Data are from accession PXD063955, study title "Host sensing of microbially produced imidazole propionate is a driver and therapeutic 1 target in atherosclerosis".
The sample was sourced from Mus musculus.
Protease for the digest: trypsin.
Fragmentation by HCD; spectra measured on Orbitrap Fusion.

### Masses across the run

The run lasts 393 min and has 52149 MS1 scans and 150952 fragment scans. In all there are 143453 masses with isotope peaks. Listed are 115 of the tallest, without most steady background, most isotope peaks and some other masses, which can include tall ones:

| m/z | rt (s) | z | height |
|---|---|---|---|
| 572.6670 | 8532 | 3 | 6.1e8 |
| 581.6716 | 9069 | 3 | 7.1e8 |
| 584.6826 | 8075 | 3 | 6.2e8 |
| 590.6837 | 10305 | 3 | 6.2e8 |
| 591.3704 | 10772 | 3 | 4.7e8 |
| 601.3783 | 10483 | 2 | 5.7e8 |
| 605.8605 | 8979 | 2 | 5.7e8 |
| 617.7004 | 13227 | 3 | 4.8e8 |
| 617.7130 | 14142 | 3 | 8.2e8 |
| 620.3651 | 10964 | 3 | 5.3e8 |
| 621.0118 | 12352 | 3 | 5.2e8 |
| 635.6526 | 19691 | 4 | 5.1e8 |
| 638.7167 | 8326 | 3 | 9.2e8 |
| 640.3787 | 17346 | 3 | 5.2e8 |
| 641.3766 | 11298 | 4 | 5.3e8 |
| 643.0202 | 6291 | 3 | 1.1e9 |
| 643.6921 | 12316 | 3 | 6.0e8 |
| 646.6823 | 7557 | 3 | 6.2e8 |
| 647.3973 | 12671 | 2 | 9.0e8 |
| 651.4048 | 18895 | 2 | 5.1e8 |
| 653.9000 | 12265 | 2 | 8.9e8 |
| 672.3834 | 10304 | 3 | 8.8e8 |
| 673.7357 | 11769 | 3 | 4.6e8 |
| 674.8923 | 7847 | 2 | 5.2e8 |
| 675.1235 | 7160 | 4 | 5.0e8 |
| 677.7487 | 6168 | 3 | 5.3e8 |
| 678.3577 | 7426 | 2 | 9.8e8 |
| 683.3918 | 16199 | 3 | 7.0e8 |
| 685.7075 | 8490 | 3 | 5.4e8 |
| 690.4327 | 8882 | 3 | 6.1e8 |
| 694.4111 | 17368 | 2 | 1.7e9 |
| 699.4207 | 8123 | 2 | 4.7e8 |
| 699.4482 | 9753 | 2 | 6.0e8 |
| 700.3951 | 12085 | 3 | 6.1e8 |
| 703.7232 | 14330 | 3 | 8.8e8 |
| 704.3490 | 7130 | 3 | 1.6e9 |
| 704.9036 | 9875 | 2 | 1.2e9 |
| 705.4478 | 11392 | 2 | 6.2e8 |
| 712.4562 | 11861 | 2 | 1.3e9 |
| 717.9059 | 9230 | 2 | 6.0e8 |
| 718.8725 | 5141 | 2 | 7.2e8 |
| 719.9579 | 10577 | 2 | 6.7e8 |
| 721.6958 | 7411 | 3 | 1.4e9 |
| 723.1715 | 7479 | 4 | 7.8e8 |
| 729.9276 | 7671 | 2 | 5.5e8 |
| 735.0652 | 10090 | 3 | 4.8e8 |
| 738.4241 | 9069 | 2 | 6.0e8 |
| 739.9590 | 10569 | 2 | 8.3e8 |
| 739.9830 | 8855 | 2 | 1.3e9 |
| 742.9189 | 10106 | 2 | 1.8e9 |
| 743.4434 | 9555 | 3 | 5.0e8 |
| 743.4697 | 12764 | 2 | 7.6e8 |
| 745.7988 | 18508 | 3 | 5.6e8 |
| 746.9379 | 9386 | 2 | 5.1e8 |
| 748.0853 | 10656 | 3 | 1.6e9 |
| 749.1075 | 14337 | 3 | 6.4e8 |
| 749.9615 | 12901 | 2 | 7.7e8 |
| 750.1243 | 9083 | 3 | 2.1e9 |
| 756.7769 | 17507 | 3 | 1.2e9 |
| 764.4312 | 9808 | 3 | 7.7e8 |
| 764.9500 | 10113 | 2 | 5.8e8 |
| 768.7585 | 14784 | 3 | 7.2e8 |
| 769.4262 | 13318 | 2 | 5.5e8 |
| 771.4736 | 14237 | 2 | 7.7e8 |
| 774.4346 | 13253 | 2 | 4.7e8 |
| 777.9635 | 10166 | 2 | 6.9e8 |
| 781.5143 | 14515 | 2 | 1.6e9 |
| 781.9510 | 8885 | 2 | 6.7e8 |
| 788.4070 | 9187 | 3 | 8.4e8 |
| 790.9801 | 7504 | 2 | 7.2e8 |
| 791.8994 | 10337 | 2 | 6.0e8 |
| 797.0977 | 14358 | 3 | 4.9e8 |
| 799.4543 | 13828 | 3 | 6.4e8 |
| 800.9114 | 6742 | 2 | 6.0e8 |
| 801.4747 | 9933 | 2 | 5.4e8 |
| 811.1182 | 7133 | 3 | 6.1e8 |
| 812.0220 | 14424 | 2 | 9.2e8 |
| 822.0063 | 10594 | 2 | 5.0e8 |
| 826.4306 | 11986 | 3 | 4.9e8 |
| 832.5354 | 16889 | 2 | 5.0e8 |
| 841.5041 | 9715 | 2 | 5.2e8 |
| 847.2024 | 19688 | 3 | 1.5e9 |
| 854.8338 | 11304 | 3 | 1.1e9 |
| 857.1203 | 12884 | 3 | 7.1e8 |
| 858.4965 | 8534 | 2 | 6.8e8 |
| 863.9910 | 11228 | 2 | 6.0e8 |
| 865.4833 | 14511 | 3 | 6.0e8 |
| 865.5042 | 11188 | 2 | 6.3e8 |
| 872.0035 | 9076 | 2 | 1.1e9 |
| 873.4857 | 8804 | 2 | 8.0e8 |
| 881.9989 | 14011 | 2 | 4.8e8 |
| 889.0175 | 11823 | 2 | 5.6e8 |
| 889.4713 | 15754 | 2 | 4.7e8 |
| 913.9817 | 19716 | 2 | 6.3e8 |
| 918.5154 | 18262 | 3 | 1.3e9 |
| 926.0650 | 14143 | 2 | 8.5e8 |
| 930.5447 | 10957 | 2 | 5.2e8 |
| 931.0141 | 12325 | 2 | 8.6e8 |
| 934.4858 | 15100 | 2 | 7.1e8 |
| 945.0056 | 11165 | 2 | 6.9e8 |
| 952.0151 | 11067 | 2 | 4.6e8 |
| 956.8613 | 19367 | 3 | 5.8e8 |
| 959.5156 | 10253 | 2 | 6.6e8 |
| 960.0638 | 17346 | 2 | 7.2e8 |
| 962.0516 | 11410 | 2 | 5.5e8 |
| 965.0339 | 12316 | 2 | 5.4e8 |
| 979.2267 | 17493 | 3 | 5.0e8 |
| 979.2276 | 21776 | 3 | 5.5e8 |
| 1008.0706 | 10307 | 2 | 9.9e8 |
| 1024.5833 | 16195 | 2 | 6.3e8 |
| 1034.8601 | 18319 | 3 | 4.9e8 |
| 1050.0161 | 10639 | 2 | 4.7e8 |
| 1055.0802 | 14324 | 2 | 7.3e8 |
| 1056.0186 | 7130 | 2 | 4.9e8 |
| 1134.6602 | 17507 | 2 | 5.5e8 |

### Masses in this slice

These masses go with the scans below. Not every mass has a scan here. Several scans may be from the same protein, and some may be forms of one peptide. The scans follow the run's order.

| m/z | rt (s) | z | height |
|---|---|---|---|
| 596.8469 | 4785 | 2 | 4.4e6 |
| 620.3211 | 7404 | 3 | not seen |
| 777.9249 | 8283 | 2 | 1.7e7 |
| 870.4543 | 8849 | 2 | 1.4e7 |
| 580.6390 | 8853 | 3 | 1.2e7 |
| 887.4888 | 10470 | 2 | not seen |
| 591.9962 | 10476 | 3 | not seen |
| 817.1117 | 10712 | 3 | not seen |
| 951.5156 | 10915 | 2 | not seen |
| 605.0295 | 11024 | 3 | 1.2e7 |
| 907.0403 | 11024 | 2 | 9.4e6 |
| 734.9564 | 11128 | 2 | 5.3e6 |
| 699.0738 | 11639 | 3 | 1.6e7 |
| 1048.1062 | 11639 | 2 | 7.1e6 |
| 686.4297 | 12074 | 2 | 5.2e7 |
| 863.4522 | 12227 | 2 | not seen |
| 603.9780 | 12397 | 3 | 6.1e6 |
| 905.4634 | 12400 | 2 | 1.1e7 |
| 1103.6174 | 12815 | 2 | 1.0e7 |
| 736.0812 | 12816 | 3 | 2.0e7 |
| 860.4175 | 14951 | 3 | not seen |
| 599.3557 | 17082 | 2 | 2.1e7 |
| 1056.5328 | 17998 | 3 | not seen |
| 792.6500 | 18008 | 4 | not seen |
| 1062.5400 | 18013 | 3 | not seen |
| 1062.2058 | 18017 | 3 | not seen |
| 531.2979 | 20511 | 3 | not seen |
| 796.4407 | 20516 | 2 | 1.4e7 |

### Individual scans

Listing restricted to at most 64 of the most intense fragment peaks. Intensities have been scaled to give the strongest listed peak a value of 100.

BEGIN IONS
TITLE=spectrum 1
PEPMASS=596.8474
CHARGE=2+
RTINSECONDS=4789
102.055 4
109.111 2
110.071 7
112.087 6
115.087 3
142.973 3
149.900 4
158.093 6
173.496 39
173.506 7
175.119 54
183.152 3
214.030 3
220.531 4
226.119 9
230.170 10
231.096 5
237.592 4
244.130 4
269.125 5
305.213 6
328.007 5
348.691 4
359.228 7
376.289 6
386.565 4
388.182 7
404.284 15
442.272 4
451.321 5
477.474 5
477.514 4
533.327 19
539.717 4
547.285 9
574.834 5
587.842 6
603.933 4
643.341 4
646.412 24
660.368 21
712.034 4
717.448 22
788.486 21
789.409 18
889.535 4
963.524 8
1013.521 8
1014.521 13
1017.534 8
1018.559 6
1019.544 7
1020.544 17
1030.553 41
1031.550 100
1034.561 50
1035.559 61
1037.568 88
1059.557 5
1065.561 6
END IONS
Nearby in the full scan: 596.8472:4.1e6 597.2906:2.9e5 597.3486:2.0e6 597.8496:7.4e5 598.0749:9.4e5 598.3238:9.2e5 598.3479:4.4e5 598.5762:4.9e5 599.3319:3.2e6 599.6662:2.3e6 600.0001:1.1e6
Peak assignments:
ion	m/z
y1 +R	175.12
y5	547.29
y6 +I	660.37
y7 +E	789.41
b1 +(+304.21)-V	404.28
b2 +E	533.33
b3 +I	646.41
b4 +A	717.45
b5 +A	788.49
b6 +T	889.54
y1-17	158.09
y3-17	388.18
y6-17	643.34
a1	376.29
parent-18(2+)	587.84
internal AAT-18	226.12
internal AAT	244.13
immonium E	102.06
immonium R-17	112.09
cleaved tag	305.21
Interpretation: (+304.21)-VEIAATER (99%)

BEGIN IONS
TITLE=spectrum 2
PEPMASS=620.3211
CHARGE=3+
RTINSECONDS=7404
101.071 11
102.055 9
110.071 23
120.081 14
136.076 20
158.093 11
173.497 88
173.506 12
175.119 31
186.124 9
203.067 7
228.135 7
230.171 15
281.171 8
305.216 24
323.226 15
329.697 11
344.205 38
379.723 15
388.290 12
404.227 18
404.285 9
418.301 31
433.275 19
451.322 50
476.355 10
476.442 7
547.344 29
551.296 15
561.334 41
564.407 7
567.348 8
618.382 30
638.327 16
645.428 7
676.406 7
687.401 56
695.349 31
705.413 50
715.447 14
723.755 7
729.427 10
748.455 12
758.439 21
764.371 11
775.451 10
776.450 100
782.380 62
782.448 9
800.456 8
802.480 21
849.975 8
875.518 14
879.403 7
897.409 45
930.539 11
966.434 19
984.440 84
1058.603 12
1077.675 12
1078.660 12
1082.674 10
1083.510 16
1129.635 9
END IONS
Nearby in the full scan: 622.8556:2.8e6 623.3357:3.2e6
Peak assignments:
ion	m/z
y1 +R	175.12
y4 +AAS	404.23
y5 +F	551.30
y6 +S	638.33
y7 +G	695.35
y8 +S	782.38
y9 +D	897.41
y10 +S	984.44
y11 +V	1083.51
b1 +(+304.21)-L	418.30
b2 +E	547.34
b3 +A	618.38
b4 +S	705.41
b5 +A	776.45
b6 +V	875.52
y1-17	158.09
y8-18	764.37
y9-18	879.40
y10-18	966.43
b4-18	687.40
b5-18	758.44
a5	748.46
internal SD	203.07
immonium E	102.06
immonium F	120.08
cleaved tag	305.22
Interpretation: (+304.21)-LEASAVSDSGSFAASR (99%)

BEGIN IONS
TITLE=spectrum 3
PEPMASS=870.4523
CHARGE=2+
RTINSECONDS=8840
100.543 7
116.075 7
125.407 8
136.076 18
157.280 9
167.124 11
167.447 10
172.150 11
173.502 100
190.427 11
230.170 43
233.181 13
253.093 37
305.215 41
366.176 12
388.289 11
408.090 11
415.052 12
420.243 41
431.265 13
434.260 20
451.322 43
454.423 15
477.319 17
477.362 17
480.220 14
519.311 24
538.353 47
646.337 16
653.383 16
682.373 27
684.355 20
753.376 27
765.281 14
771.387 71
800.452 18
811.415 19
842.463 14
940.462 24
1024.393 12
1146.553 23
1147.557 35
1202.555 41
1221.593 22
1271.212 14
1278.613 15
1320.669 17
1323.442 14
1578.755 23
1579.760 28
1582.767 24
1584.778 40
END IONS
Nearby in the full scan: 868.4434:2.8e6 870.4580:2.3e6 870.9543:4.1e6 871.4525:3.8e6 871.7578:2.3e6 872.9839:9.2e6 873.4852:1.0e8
Peak assignments:
ion	m/z
y1 +K(+304.21)	451.32
y2 +S	538.35
y3 +D	653.38
y4 +F	800.45
y7 +YEE	1221.59
y8 +V	1320.67
b1 +(+304.21)-D	420.24
b2 +V	519.31
b3 +Y	682.37
b4 +E	811.42
b5 +E	940.46
b7 +FD	1202.56
immonium Y	136.08
cleaved tag	305.22
Interpretation: (+304.21)-DVYEEFDSK(+304.21) (99%)

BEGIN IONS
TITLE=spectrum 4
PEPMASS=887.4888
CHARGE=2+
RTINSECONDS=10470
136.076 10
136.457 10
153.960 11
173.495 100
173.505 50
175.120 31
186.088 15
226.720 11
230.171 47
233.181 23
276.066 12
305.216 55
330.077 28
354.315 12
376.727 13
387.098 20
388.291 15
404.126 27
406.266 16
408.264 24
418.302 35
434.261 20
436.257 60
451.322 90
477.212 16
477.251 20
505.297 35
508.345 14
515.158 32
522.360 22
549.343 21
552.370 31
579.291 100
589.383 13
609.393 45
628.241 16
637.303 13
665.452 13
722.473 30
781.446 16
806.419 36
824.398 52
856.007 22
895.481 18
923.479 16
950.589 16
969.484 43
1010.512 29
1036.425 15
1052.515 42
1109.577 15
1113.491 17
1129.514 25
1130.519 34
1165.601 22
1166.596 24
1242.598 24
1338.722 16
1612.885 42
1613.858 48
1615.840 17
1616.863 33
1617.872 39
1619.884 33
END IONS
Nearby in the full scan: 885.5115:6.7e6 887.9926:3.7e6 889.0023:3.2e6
Peak assignments:
ion	m/z
y1 +K(+304.21)	451.32
y2 +A	522.36
y3 +S	609.39
y4 +I	722.47
y6 +VE	950.59
y9 +IC(+57.02)D	1338.72
b1 +(+304.21)-M	436.26
b2 +I	549.34
b4 +C(+57.02)D	824.40
b5 +V	923.48
b6 +E	1052.52
b7 +I	1165.60
a1	408.26
cleaved tag	305.22
b7 isotope	1166.60
Interpretation: (+304.21)-MIC(+57.02)DVEISAK(+304.21) (99%)

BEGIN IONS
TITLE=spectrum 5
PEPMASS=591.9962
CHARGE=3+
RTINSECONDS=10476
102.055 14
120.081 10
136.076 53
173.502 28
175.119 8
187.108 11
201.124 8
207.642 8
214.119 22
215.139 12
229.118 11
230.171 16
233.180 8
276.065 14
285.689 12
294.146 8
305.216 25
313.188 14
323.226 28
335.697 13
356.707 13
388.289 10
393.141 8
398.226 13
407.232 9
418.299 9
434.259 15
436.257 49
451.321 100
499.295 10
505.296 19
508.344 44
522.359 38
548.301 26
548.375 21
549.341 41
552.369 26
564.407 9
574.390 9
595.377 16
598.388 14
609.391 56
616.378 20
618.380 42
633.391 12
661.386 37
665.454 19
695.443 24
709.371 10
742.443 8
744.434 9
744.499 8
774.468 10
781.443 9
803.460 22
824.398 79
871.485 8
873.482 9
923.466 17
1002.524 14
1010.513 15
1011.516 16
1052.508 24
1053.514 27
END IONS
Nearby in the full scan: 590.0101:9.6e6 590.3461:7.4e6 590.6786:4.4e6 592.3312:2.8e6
Same neutral mass as scan 4, in a different charge state and at about the same time. Shared peaks include scan 4's b1, b2, b4, b5, b6, y1, y2 and y3.
Peak assignments:
ion	m/z
y1 +K(+304.21)	451.32
y2 +A	522.36
y3 +S	609.39
b1 +(+304.21)-M	436.26
b2 +I	549.34
b3 +C(+57.02)	709.37
b4 +D	824.40
b5 +V	923.47
b6 +E	1052.51
immonium E	102.06
cleaved tag	305.22
b6 isotope	1053.51
Interpretation: (+304.21)-MIC(+57.02)DVEISAK(+304.21) (99%)

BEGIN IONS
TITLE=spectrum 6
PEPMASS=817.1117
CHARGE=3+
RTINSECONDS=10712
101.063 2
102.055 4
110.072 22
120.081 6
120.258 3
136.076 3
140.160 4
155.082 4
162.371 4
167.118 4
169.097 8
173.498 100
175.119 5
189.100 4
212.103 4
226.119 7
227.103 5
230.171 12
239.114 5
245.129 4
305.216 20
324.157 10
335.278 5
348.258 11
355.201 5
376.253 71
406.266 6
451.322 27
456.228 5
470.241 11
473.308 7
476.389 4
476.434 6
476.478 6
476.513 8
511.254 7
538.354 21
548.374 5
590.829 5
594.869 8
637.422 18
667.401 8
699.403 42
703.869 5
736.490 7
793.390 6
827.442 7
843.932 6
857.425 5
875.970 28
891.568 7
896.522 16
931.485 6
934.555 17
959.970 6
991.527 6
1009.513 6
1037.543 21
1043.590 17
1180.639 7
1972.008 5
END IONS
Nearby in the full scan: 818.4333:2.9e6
Peak assignments:
ion	m/z
y1 +K(+304.21)	451.32
y2 +S	538.35
y3 +V	637.42
y4 +V	736.49
y5 +C(+57.02)	896.52
y6 +F	1043.59
y7 +H	1180.64
y7(2+)	590.83
y11(2+)	827.44
y12(2+) +P	875.97
y15(2+) +PPE	1037.54
b1 +(+304.21)-A	376.25
b2 +P	473.31
b4 +PE	699.40
b10(2+)	703.87
b12(2+) +FC(+57.02)	857.43
y13-18(2+)	931.49
a1	348.26
internal PE	227.10
internal TH	239.11
internal PF	245.13
internal PPE	324.16
internal PPFQ	470.24
immonium E	102.06
immonium H	110.07
immonium F	120.08
cleaved tag	305.22
Interpretation: (+304.21)-APPEPPFQTHFC(+57.02)VVSK(+304.21) (99%)

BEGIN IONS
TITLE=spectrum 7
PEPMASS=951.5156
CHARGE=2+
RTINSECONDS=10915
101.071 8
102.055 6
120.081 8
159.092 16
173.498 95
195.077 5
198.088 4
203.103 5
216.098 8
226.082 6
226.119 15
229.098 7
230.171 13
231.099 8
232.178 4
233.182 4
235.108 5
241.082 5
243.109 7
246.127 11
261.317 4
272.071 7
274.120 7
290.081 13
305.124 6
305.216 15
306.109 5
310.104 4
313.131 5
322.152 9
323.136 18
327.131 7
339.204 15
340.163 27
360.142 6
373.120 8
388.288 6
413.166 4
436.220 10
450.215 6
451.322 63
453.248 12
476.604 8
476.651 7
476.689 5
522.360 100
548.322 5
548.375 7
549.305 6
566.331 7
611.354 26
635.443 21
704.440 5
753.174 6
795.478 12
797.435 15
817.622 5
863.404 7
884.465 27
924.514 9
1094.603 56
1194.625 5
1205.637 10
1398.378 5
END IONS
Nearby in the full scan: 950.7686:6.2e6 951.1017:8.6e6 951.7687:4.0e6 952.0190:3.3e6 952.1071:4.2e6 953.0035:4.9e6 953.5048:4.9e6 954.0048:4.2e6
Peak assignments:
ion	m/z
y1 +K(+304.21)	451.32
y2 +C(+57.02)	611.35
y3 +W	797.44
y4 +S	884.47
y6 +PI	1094.60
b3 +NPQ	340.16
b4 +L	453.25
b5 +L	566.33
y7-17	1205.64
b2-17	195.08
b3-18	322.15
b3-17	323.14
b4-17	436.22
b5-18	548.32
b5-17	549.31
internal PQL	339.20
immonium Q	101.07
immonium W	159.09
cleaved tag	305.22
Interpretation: NPQLLNQPISWC(+57.02)K(+304.21) (99%)

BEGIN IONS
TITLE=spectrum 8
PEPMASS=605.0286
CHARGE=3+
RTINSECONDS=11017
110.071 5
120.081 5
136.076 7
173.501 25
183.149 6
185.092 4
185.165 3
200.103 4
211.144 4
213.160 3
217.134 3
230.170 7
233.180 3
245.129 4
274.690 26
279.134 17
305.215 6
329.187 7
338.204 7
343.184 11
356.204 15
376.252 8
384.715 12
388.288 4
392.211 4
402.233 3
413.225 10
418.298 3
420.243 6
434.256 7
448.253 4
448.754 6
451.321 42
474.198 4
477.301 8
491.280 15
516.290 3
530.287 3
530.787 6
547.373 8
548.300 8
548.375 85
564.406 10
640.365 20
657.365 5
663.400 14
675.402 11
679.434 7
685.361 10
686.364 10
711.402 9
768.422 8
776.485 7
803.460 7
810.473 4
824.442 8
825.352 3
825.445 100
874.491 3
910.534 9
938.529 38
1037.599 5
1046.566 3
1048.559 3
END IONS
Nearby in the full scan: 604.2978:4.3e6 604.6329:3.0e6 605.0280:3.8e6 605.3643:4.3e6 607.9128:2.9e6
Peak assignments:
ion	m/z
y1 +K(+304.21)	451.32
y2 +P	548.38
y2(2+)	274.69
y3 +D	663.40
y4 +L	776.49
b1 +(+304.21)-A	376.25
b2 +T	477.30
b3 +Y	640.37
b4 +A	711.40
b5 +G	768.42
b6 +G	825.45
b7 +L	938.53
b8 +V	1037.60
a7	910.53
internal LV-28	185.17
internal LV	213.16
immonium Y	136.08
cleaved tag	305.22
Interpretation: (+304.21)-ATYAGGLVLDPK(+304.21) (99%)

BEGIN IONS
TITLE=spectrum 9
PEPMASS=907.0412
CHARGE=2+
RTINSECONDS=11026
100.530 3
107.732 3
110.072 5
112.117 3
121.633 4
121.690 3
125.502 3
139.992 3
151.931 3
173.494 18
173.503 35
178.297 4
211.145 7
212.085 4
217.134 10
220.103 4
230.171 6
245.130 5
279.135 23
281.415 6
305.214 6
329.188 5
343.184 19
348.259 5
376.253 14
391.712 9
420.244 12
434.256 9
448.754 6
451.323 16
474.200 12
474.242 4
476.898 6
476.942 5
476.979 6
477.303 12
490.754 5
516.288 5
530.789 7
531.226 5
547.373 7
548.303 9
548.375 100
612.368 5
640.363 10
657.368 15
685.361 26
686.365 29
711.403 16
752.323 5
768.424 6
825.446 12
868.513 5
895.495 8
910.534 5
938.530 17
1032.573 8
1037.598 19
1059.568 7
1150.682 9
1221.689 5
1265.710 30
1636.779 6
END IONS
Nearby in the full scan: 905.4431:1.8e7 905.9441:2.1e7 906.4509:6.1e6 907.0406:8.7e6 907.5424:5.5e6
Same neutral mass as scan 8, at another charge and at about the same time. The peaks in common include that scan's b3, b4, b5, b6, b7, b8, y1 and y2.
Peak assignments:
ion	m/z
y1 +K(+304.21)	451.32
y2 +P	548.38
b1 +(+304.21)-A	376.25
b2 +T	477.30
b3 +Y	640.36
b4 +A	711.40
b5 +G	768.42
b6 +G	825.45
b7 +L	938.53
b8 +V	1037.60
b9 +L	1150.68
b10 +D	1265.71
a1	348.26
a3	612.37
a7	910.53
cleaved tag	305.21
Interpretation: (+304.21)-ATYAGGLVLDPK(+304.21) (99%)
Further peaks fit a co-eluting peptide: (+304.21)-DAGHPLYPFNDPY/2 at m/z 905.44, with y2 279.14, b3 548.30, b4 685.36, y6 752.32, b6 895.50

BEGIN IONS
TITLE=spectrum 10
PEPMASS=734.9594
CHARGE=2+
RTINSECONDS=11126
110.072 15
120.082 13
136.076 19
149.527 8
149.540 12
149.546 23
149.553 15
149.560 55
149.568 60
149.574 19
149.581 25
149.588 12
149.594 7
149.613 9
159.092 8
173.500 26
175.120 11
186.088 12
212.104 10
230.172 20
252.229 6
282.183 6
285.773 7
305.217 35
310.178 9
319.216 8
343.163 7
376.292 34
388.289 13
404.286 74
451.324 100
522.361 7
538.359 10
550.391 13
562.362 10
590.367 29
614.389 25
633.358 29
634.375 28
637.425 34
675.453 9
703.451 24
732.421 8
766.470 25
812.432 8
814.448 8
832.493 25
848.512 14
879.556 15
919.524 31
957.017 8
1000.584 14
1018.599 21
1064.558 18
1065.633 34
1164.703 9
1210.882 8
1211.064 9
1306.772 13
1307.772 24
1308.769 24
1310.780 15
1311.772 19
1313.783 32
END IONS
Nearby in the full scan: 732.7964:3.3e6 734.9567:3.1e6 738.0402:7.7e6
Peak assignments:
ion	m/z
y1 +K(+304.21)	451.32
y2 +V	550.39
y3 +S	637.43
y4 +E	766.47
y5 +I	879.56
y6 +W	1065.63
b1 +(+304.21)-V	404.29
b2 +W	590.37
b3 +I	703.45
b4 +E	832.49
b5 +S	919.52
b6 +V	1018.60
b6-18	1000.58
a1	376.29
a3	675.45
immonium W	159.09
cleaved tag	305.22
Interpretation: (+304.21)-VWIESVK(+304.21) (90%)

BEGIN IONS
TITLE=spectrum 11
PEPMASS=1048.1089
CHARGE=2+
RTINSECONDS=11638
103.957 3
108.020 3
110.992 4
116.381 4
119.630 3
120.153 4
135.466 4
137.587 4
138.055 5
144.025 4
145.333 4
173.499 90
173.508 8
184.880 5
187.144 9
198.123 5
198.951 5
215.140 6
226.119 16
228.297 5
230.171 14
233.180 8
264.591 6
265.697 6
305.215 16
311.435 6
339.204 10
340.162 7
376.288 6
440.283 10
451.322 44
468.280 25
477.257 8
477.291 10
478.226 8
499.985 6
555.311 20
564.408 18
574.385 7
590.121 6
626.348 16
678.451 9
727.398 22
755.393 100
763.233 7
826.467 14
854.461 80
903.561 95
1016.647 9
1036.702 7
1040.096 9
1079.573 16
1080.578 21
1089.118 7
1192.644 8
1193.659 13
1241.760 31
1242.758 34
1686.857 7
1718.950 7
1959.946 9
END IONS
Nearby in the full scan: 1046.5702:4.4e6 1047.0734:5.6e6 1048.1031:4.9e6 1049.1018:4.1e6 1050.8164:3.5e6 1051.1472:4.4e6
Peak assignments:
ion	m/z
y1 +K(+304.21)	451.32
y2 +L	564.41
y3 +N	678.45
y5 +PQ	903.56
y6 +L	1016.65
y8 +PQ	1241.76
b1 +(+304.21)-Y	468.28
b2 +S	555.31
b3 +A	626.35
b4 +E	755.39
b5 +V	854.46
b7 +PQ	1079.57
a1	440.28
a4	727.40
a5	826.47
internal PQ-28	198.12
internal PQ	226.12
internal PQL	339.20
internal PQN	340.16
cleaved tag	305.22
b7 isotope	1080.58
y8 isotope	1242.76
Interpretation: (+304.21)-YSAEVPQLPQNLK(+304.21) (99%)

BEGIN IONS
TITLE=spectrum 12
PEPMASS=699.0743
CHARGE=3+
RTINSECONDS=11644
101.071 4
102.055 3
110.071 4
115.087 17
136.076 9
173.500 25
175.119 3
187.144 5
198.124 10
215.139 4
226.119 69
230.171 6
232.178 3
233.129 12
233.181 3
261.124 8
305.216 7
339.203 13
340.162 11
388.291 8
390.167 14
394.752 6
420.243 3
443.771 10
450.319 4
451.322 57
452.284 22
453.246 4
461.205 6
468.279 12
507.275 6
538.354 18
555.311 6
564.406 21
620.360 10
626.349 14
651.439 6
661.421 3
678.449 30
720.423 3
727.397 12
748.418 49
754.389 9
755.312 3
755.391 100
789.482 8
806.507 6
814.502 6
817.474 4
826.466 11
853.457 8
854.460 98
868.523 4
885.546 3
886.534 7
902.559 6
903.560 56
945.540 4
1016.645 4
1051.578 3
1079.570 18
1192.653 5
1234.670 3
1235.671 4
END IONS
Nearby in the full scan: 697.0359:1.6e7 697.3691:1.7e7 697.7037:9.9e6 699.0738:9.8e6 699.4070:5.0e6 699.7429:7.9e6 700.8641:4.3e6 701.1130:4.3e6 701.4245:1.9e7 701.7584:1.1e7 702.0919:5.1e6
Same neutral mass as scan 11, at another charge and at about the same time. Recurring here: scan 11's b4, b5, b7, y1, y2, y3, y5 and y6.
Peak assignments:
ion	m/z
y1 +K(+304.21)	451.32
y2 +L	564.41
y3 +N	678.45
y4 +Q	806.51
y5 +P	903.56
y5(2+)	452.28
y6 +L	1016.65
b1 +(+304.21)-Y	468.28
b2 +S	555.31
b3 +A	626.35
b4 +E	755.39
b5 +V	854.46
b7 +PQ	1079.57
b8 +L	1192.65
y3-17	661.42
y4-17	789.48
y5-17	886.53
y5-17(2+)	443.77
a4	727.40
a5	826.47
a7	1051.58
internal PQ-28	198.12
internal PQ	226.12
internal PQL	339.20
internal PQN	340.16
internal LPQN	453.25
immonium Q	101.07
immonium E	102.06
immonium Y	136.08
cleaved tag	305.22
Interpretation: (+304.21)-YSAEVPQLPQNLK(+304.21) (99%)

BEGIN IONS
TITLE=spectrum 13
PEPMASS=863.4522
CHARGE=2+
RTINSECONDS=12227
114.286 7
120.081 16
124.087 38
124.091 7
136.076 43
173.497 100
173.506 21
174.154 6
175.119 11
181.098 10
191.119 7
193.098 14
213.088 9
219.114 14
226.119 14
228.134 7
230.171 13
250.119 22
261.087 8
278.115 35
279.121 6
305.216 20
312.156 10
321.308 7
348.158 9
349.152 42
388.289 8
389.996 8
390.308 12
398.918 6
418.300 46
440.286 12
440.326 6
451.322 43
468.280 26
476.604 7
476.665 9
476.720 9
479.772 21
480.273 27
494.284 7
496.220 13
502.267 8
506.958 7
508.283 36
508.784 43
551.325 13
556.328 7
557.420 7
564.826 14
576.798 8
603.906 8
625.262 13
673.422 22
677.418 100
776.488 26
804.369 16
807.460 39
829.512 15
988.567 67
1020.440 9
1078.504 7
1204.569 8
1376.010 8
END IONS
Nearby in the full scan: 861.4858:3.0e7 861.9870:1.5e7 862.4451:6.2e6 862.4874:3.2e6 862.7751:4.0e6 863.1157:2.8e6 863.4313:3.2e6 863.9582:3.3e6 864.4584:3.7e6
Peak assignments:
ion	m/z
y1 +K(+304.21)	451.32
y3 +PE	677.42
y4 +V	776.49
y6 +PD	988.57
y7(2+) +I	551.33
b2 +NY	278.12
b3 +A	349.15
b4 +F	496.22
b5 +E	625.26
b2-17	261.09
a2	250.12
internal PDV	312.16
internal AFE	348.16
immonium F	120.08
immonium Y	136.08
cleaved tag	305.22
Interpretation: NYAFEIPDVPEK(+304.21) (99%)

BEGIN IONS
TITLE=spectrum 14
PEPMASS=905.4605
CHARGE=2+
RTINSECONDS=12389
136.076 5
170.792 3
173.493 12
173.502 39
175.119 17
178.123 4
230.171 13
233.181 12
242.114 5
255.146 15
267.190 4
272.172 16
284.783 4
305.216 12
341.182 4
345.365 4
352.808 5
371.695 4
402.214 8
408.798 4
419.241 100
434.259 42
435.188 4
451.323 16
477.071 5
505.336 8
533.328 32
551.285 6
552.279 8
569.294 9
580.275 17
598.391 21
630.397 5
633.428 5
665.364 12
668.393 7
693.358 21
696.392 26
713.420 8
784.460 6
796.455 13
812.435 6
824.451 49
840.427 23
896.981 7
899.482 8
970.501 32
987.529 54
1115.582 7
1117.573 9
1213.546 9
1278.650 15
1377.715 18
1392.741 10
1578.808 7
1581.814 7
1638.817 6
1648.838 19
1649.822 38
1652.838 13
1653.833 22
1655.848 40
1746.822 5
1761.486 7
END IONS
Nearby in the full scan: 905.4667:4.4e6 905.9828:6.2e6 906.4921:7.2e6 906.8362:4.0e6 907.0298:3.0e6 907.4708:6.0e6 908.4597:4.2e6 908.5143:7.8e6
Peak assignments:
ion	m/z
y1 +K(+304.21)	451.32
y2 +F	598.39
y3 +D	713.42
y5 +PC(+57.02)	970.50
y6 +F	1117.57
b2 +(+304.21)-DC(+57.02)	580.28
b3 +I	693.36
b4 +F	840.43
y3-17	696.39
a2	552.28
a3	665.36
a4	812.44
cleaved tag	305.22
Interpretation: (+304.21)-DC(+57.02)IFPC(+57.02)DFK(+304.21) (99%)
Further peaks fit a co-eluting peptide: (+304.21)-EVYQPGSVLDFPR/2 at m/z 905.99, with y1 175.12, y2 272.17, y3 419.24, b2 533.33, b4 824.45, y9 987.53, y10 1115.58, y11 1278.65, y12 1377.72, b10 1392.74

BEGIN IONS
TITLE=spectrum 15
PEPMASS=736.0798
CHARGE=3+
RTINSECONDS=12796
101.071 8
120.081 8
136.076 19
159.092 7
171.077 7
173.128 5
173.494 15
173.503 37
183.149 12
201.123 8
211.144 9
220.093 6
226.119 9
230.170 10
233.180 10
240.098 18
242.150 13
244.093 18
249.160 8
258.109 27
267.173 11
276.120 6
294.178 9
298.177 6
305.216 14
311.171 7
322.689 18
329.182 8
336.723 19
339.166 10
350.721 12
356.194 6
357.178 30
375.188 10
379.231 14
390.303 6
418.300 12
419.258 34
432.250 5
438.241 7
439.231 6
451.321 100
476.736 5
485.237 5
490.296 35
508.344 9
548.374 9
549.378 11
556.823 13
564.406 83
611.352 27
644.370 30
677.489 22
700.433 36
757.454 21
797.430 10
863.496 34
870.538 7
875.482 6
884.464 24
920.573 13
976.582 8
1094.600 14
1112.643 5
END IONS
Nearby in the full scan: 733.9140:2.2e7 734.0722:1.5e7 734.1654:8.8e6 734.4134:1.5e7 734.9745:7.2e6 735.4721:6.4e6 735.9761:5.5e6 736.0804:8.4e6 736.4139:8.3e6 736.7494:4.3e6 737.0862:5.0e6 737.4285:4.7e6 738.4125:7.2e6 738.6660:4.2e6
Relative to scan 7, this peptide measures about 304.20 Da heavier. Recurring here: scan 7's y1, y2, y3, y4 and y6. Moved by the same mass: scan 7's b3 to 644.37, b4 to 757.45, b5 to 870.54.
Peak assignments:
ion	m/z
y1 +K(+304.21)	451.32
y2 +C(+57.02)	611.35
y3 +W	797.43
y4 +S	884.46
y6 +PI	1094.60
b1 +(+304.21)-N	419.26
b3 +PQ	644.37
b4 +L	757.45
b5 +L	870.54
b7 +NQ	1112.64
internal PIS	298.18
internal LNQ	356.19
immonium Q	101.07
immonium W	159.09
cleaved tag	305.22
Interpretation: (+304.21)-NPQLLNQPISWC(+57.02)K(+304.21) (99%)

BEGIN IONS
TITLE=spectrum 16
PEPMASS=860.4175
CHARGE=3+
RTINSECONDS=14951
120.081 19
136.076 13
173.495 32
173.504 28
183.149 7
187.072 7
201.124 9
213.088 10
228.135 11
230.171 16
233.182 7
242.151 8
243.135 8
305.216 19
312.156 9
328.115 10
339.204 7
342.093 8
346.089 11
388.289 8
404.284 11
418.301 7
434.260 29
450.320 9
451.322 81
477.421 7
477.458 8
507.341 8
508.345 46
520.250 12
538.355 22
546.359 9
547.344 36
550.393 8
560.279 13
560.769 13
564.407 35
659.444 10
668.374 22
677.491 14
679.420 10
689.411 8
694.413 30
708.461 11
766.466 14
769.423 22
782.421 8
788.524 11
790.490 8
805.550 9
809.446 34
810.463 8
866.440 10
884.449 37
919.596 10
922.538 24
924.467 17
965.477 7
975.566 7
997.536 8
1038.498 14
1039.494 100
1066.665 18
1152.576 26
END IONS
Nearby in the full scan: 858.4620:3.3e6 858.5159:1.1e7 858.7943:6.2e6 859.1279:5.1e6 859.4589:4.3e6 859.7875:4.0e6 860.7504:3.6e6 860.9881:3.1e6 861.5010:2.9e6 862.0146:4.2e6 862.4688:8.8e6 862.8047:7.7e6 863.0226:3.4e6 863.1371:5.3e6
Peak assignments:
ion	m/z
y1 +K(+304.21)	451.32
y2 +G	508.35
y3 +C(+57.02)	668.37
y4 +T	769.42
y5 +D	884.45
y6 +L	997.54
b1 +(+304.21)-E	434.26
b2 +I	547.34
b3 +F	694.41
b4 +D	809.45
b5 +D	924.47
b6 +D	1039.49
b7 +L	1152.58
y5-18	866.44
internal DA	187.07
internal LE	243.14
internal DDD	346.09
immonium F	120.08
cleaved tag	305.22
Interpretation: (+304.21)-EIFDDDLEDDALDTC(+57.02)GK(+304.21) (99%)

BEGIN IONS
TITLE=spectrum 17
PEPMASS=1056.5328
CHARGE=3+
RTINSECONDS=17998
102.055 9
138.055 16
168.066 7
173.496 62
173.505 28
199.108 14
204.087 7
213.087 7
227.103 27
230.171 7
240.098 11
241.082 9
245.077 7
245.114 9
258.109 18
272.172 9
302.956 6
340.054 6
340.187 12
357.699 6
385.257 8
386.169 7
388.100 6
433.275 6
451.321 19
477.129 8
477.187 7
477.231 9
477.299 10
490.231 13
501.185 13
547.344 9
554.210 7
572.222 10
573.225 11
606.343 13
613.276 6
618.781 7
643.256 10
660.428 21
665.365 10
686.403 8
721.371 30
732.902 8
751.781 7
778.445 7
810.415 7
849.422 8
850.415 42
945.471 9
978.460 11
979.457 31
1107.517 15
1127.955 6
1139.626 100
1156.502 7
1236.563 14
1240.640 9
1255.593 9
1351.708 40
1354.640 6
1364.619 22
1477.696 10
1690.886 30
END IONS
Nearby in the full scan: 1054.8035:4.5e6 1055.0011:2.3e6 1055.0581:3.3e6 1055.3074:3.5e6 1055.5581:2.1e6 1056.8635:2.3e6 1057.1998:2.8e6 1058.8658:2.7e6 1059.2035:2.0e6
Peak assignments:
ion	m/z
y2 +PR	272.17
y3 +L	385.26
y6 +MGI	686.40
y10	1139.63
y12 +PD	1351.71
y13(2+) +L	732.90
y15 +PE	1690.89
b2 +(+304.21)-AT	477.30
b3 +E	606.34
b4 +D	721.37
b5 +E	850.42
b6 +E	979.46
b7 +Q	1107.52
b8 +E	1236.56
b9 +Q	1364.62
b10 +I	1477.70
internal PE-28	199.11
internal PD	213.09
internal PE	227.10
internal EQ-18	240.10
internal ED	245.08
internal EQ	258.11
internal IPE	340.19
internal QEQ	386.17
immonium E	102.06
Interpretation: (+304.21)-ATEDEEQEQIPELPDPNLEMGILPR (99%)

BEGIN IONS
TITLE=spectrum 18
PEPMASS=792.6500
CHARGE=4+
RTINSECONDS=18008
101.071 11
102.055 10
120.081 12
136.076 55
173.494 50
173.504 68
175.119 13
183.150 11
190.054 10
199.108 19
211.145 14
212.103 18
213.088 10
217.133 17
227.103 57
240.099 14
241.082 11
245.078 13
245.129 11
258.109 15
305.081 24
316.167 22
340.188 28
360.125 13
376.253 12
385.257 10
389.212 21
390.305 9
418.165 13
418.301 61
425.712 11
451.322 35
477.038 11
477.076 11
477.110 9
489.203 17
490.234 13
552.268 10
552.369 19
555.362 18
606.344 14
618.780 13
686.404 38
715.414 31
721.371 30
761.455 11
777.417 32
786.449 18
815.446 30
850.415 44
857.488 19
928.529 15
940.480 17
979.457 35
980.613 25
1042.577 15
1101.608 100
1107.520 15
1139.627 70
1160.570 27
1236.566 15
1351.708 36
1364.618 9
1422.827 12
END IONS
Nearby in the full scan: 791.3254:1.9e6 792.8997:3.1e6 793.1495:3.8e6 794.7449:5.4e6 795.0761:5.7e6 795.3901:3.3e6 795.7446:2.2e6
Same neutral mass as scan 17, at another charge and at about the same time. Shared peaks include that scan's b6, b7, b8, b9, y3, y6, y10 and y12.
Peak assignments:
ion	m/z
y1 +R	175.12
y3 +LP	385.26
y5 +GI	555.36
y6 +M	686.40
y7 +E	815.45
y8 +L	928.53
y9 +N	1042.58
y10 +P	1139.63
y12 +PD	1351.71
b1 +(+304.21)-A	376.25
b3 +TE	606.34
b4 +D	721.37
b5 +E	850.42
b6 +E	979.46
b7 +Q	1107.52
b8 +E	1236.57
b9 +Q	1364.62
internal IPE	340.19
internal PELPD	552.27
immonium Q	101.07
immonium E	102.06
Interpretation: (+304.21)-ATEDEEQEQIPELPDPNLEMGILPR (99%)
Further peaks fit a co-eluting peptide: (+304.21)-LPM(+15.99)DYYGIPFAAPTALASR/3 at m/z 792.09, with y7 715.41, b4 777.42, y8 786.45, y9 857.49, b5 940.48, y11 1101.61, b7 1160.57

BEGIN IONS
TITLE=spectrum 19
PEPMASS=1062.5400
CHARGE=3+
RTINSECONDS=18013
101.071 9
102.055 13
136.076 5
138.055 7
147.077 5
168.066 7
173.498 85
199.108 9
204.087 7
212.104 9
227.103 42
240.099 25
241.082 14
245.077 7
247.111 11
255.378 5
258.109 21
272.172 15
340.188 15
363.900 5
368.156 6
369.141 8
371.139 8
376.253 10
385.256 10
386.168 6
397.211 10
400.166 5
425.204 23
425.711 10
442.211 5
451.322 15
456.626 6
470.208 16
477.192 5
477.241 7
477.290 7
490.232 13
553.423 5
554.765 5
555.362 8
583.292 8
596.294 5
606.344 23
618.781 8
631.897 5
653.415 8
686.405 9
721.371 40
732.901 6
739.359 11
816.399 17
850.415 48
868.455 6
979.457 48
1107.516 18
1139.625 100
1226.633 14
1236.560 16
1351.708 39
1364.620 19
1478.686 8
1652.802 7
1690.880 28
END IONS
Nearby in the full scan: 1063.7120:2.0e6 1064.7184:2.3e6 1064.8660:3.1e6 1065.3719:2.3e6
Peak assignments:
ion	m/z
y2 +PR	272.17
y3 +L	385.26
y5 +GI	555.36
y6 +M	686.41
y10	1139.63
y12 +PD	1351.71
y13(2+) +L	732.90
b1 +(+304.21)-A	376.25
b3 +TE	606.34
b4 +D	721.37
b5 +E	850.42
b6 +E	979.46
b7 +Q	1107.52
b8 +E	1236.56
b9 +Q	1364.62
internal PN	212.10
internal EQ-18	240.10
internal ED	245.08
internal EQ	258.11
internal ELP	340.19
internal QEQ-18	368.16
internal QEQ	386.17
immonium Q	101.07
immonium E	102.06
Interpretation: (+304.21)-ATEDEEQEQIP(+15.99)ELPDPNLEMGILPR as its M+2 isotope (90%)

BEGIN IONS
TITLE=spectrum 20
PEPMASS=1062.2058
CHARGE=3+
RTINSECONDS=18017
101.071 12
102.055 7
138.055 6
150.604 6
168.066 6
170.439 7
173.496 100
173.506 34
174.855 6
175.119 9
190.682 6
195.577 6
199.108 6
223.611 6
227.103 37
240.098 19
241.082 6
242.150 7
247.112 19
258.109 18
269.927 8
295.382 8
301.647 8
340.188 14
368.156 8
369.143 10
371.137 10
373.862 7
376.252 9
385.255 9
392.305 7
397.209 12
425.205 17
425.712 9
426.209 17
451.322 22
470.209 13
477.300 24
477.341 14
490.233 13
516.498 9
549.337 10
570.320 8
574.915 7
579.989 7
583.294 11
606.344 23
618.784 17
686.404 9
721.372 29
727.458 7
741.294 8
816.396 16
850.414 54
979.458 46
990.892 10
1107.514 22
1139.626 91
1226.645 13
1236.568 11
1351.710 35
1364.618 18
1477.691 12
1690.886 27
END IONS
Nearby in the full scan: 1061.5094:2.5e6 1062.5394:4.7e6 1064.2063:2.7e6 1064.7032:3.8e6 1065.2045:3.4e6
Peak assignments:
ion	m/z
y1 +R	175.12
y3 +LP	385.26
y6 +MGI	686.40
y10	1139.63
y10(2+)	570.32
y12 +PD	1351.71
b1 +(+304.21)-A	376.25
b2 +T	477.30
b3 +E	606.34
b4 +D	721.37
b5 +E	850.41
b6 +E	979.46
b7 +Q	1107.51
b8 +E	1236.57
b9 +Q	1364.62
b10 +I	1477.69
internal ELP	340.19
immonium Q	101.07
immonium E	102.06
Interpretation: (+304.21)-ATEDEEQEQIP(+15.99)ELPDPNLEMGILPR as its M+1 isotope (90%)

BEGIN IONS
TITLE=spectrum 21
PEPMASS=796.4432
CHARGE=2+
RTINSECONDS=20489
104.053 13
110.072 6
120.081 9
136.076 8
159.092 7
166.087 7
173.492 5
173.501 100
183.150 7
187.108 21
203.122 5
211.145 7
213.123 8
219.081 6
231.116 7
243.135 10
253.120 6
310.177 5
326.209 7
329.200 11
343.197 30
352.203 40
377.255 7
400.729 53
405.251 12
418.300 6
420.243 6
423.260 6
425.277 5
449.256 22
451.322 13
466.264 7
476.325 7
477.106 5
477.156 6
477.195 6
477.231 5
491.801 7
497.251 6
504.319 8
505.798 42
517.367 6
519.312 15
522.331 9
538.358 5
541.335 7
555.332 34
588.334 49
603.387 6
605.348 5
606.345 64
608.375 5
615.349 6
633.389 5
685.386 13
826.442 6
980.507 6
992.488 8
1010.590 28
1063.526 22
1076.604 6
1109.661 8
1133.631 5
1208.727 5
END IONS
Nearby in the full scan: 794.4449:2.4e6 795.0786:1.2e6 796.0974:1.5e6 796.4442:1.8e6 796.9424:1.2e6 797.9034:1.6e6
Peak assignments:
ion	m/z
y1 +F	166.09
y2 +S	253.12
b1 +(+304.21)-D	420.24
b2 +V	519.31
b3 +S	606.35
b7	1010.59
b8 +V	1109.66
b9 +V	1208.73
b3-18	588.33
b4-18	685.39
internal PPPL	405.25
internal PPPLV	504.32
internal PPPLVV	603.39
immonium M	104.05
immonium F	120.08
Interpretation: (+304.21)-DVSPPPLVVMSF (99%)

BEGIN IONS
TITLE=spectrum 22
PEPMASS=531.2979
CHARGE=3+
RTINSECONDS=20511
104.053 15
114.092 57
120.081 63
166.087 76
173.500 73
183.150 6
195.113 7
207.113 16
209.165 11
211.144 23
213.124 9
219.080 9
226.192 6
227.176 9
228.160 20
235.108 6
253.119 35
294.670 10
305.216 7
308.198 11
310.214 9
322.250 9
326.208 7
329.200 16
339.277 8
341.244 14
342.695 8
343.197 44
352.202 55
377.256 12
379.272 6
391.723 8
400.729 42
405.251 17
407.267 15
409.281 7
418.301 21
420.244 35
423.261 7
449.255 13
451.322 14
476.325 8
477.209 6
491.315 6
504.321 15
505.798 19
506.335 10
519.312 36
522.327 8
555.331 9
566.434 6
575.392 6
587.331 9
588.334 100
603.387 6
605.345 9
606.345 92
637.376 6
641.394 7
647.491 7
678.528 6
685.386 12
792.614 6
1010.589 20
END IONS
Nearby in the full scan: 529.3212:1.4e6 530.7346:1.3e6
Same neutral mass as scan 21, at another charge and at about the same time. Shared peaks include that scan's b1, b2, b3, b7, y1 and y2.
Peak assignments:
ion	m/z
y1 +F	166.09
y2 +S	253.12
b1 +(+304.21)-D	420.24
b2 +V	519.31
b3 +S	606.35
b7	1010.59
y2-18	235.11
b3-18	588.33
b4-18	685.39
a2	491.32
internal PPL	308.20
internal PLV	310.21
internal PPPL	405.25
internal PPLV	407.27
internal PLVV	409.28
internal PPPLV	504.32
internal PPLVV	506.34
internal PPPLVV	603.39
internal PPLVVM	637.38
immonium M	104.05
immonium F	120.08
cleaved tag	305.22
Interpretation: (+304.21)-DVSPPPLVVMSF (99%)

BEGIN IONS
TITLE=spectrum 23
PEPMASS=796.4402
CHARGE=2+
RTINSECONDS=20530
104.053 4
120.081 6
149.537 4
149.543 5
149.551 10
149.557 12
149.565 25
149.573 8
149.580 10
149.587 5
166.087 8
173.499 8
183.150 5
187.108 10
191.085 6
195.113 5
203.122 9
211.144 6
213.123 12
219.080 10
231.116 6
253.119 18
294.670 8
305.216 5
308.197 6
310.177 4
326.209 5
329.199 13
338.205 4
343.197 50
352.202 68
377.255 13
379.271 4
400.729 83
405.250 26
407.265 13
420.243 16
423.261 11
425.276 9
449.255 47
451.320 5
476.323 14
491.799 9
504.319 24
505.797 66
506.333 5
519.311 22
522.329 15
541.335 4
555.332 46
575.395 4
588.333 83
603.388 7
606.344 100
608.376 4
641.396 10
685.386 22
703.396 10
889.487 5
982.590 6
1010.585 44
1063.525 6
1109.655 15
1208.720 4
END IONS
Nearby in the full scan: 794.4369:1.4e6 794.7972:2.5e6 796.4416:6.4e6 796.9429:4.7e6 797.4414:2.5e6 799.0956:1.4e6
Same precursor as scan 21. Recurring here: that scan's b1, b2, b3, b7, b8, b9, y1 and y2.
Peak assignments:
ion	m/z
y1 +F	166.09
y2 +S	253.12
y8	889.49
b1 +(+304.21)-D	420.24
b2 +V	519.31
b3 +S	606.34
b4 +P	703.40
b7 +PPL	1010.59
b8 +V	1109.66
b9 +V	1208.72
b3-18	588.33
b4-18	685.39
a7	982.59
internal PPL	308.20
internal PPPL	405.25
internal PPLV	407.27
internal PPPLV	504.32
internal PPLVV	506.33
internal PPPLVV	603.39
immonium M	104.05
immonium F	120.08
cleaved tag	305.22
Interpretation: (+304.21)-DVSPPPLVVMSF (99%)

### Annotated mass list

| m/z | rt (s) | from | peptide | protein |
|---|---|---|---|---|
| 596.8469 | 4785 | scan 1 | (+304.21)-VEIAATER | Pola1 |
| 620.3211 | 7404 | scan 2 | (+304.21)-LEASAVSDSGSFAASR | Pola1 |
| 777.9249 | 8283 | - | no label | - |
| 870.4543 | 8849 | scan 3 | (+304.21)-DVYEEFDSK(+304.21) | Pola1 |
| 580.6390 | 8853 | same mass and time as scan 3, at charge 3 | (+304.21)-DVYEEFDSK(+304.21) | Pola1 |
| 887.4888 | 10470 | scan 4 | (+304.21)-MIC(+57.02)DVEISAK(+304.21) | Pola1 |
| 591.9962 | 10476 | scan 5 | (+304.21)-MIC(+57.02)DVEISAK(+304.21) | Pola1 |
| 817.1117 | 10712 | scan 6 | (+304.21)-APPEPPFQTHFC(+57.02)VVSK(+304.21) | Pola1 |
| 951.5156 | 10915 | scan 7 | NPQLLNQPISWC(+57.02)K(+304.21) | Pola1 |
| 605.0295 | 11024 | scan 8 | (+304.21)-ATYAGGLVLDPK(+304.21) | Pola1 |
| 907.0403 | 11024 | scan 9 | (+304.21)-ATYAGGLVLDPK(+304.21) | Pola1 |
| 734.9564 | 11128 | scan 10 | (+304.21)-VWIESVK(+304.21) | Pola1 |
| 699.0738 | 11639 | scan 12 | (+304.21)-YSAEVPQLPQNLK(+304.21) | Pola1 |
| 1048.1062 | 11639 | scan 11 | (+304.21)-YSAEVPQLPQNLK(+304.21) | Pola1 |
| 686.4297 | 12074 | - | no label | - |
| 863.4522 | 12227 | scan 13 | NYAFEIPDVPEK(+304.21) | Pola1 |
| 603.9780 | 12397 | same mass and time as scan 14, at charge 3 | (+304.21)-DC(+57.02)IFPC(+57.02)DFK(+304.21) | Pola1 |
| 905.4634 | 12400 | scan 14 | (+304.21)-DC(+57.02)IFPC(+57.02)DFK(+304.21) | Pola1 |
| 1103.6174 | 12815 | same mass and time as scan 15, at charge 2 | (+304.21)-NPQLLNQPISWC(+57.02)K(+304.21) | Pola1 |
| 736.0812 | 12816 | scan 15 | (+304.21)-NPQLLNQPISWC(+57.02)K(+304.21) | Pola1 |
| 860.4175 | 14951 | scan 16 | (+304.21)-EIFDDDLEDDALDTC(+57.02)GK(+304.21) | Pola1 |
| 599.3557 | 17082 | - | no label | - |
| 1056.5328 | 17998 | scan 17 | (+304.21)-ATEDEEQEQIPELPDPNLEMGILPR | Pola1 |
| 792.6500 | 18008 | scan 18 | (+304.21)-ATEDEEQEQIPELPDPNLEMGILPR | Pola1 |
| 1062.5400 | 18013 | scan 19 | (+304.21)-ATEDEEQEQIP(+15.99)ELPDPNLEMGILPR as its M+2 isotope | Pola1 |
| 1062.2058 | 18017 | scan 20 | (+304.21)-ATEDEEQEQIP(+15.99)ELPDPNLEMGILPR as its M+1 isotope | Pola1 |
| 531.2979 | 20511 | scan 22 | (+304.21)-DVSPPPLVVMSF | Pola1 |
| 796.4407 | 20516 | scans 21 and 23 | (+304.21)-DVSPPPLVVMSF | Pola1 |

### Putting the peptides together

- Scans 1, 2, 3, 4, 5, 6, 7, 8, 9, 10, 11, 12, 13, 14, 15, 16, 17, 18, 19, 20, 21, 22 and 23: 14 peptides of DNA polymerase alpha catalytic subunit (Pola1, P33609). These scans cover residues 11-26, 99-115, 369-375, 416-424, 442-453, 461-473, 507-519, 535-546, 577-592, 595-603, 613-620, 693-702, 841-852 and 893-917 of its 1465 residues.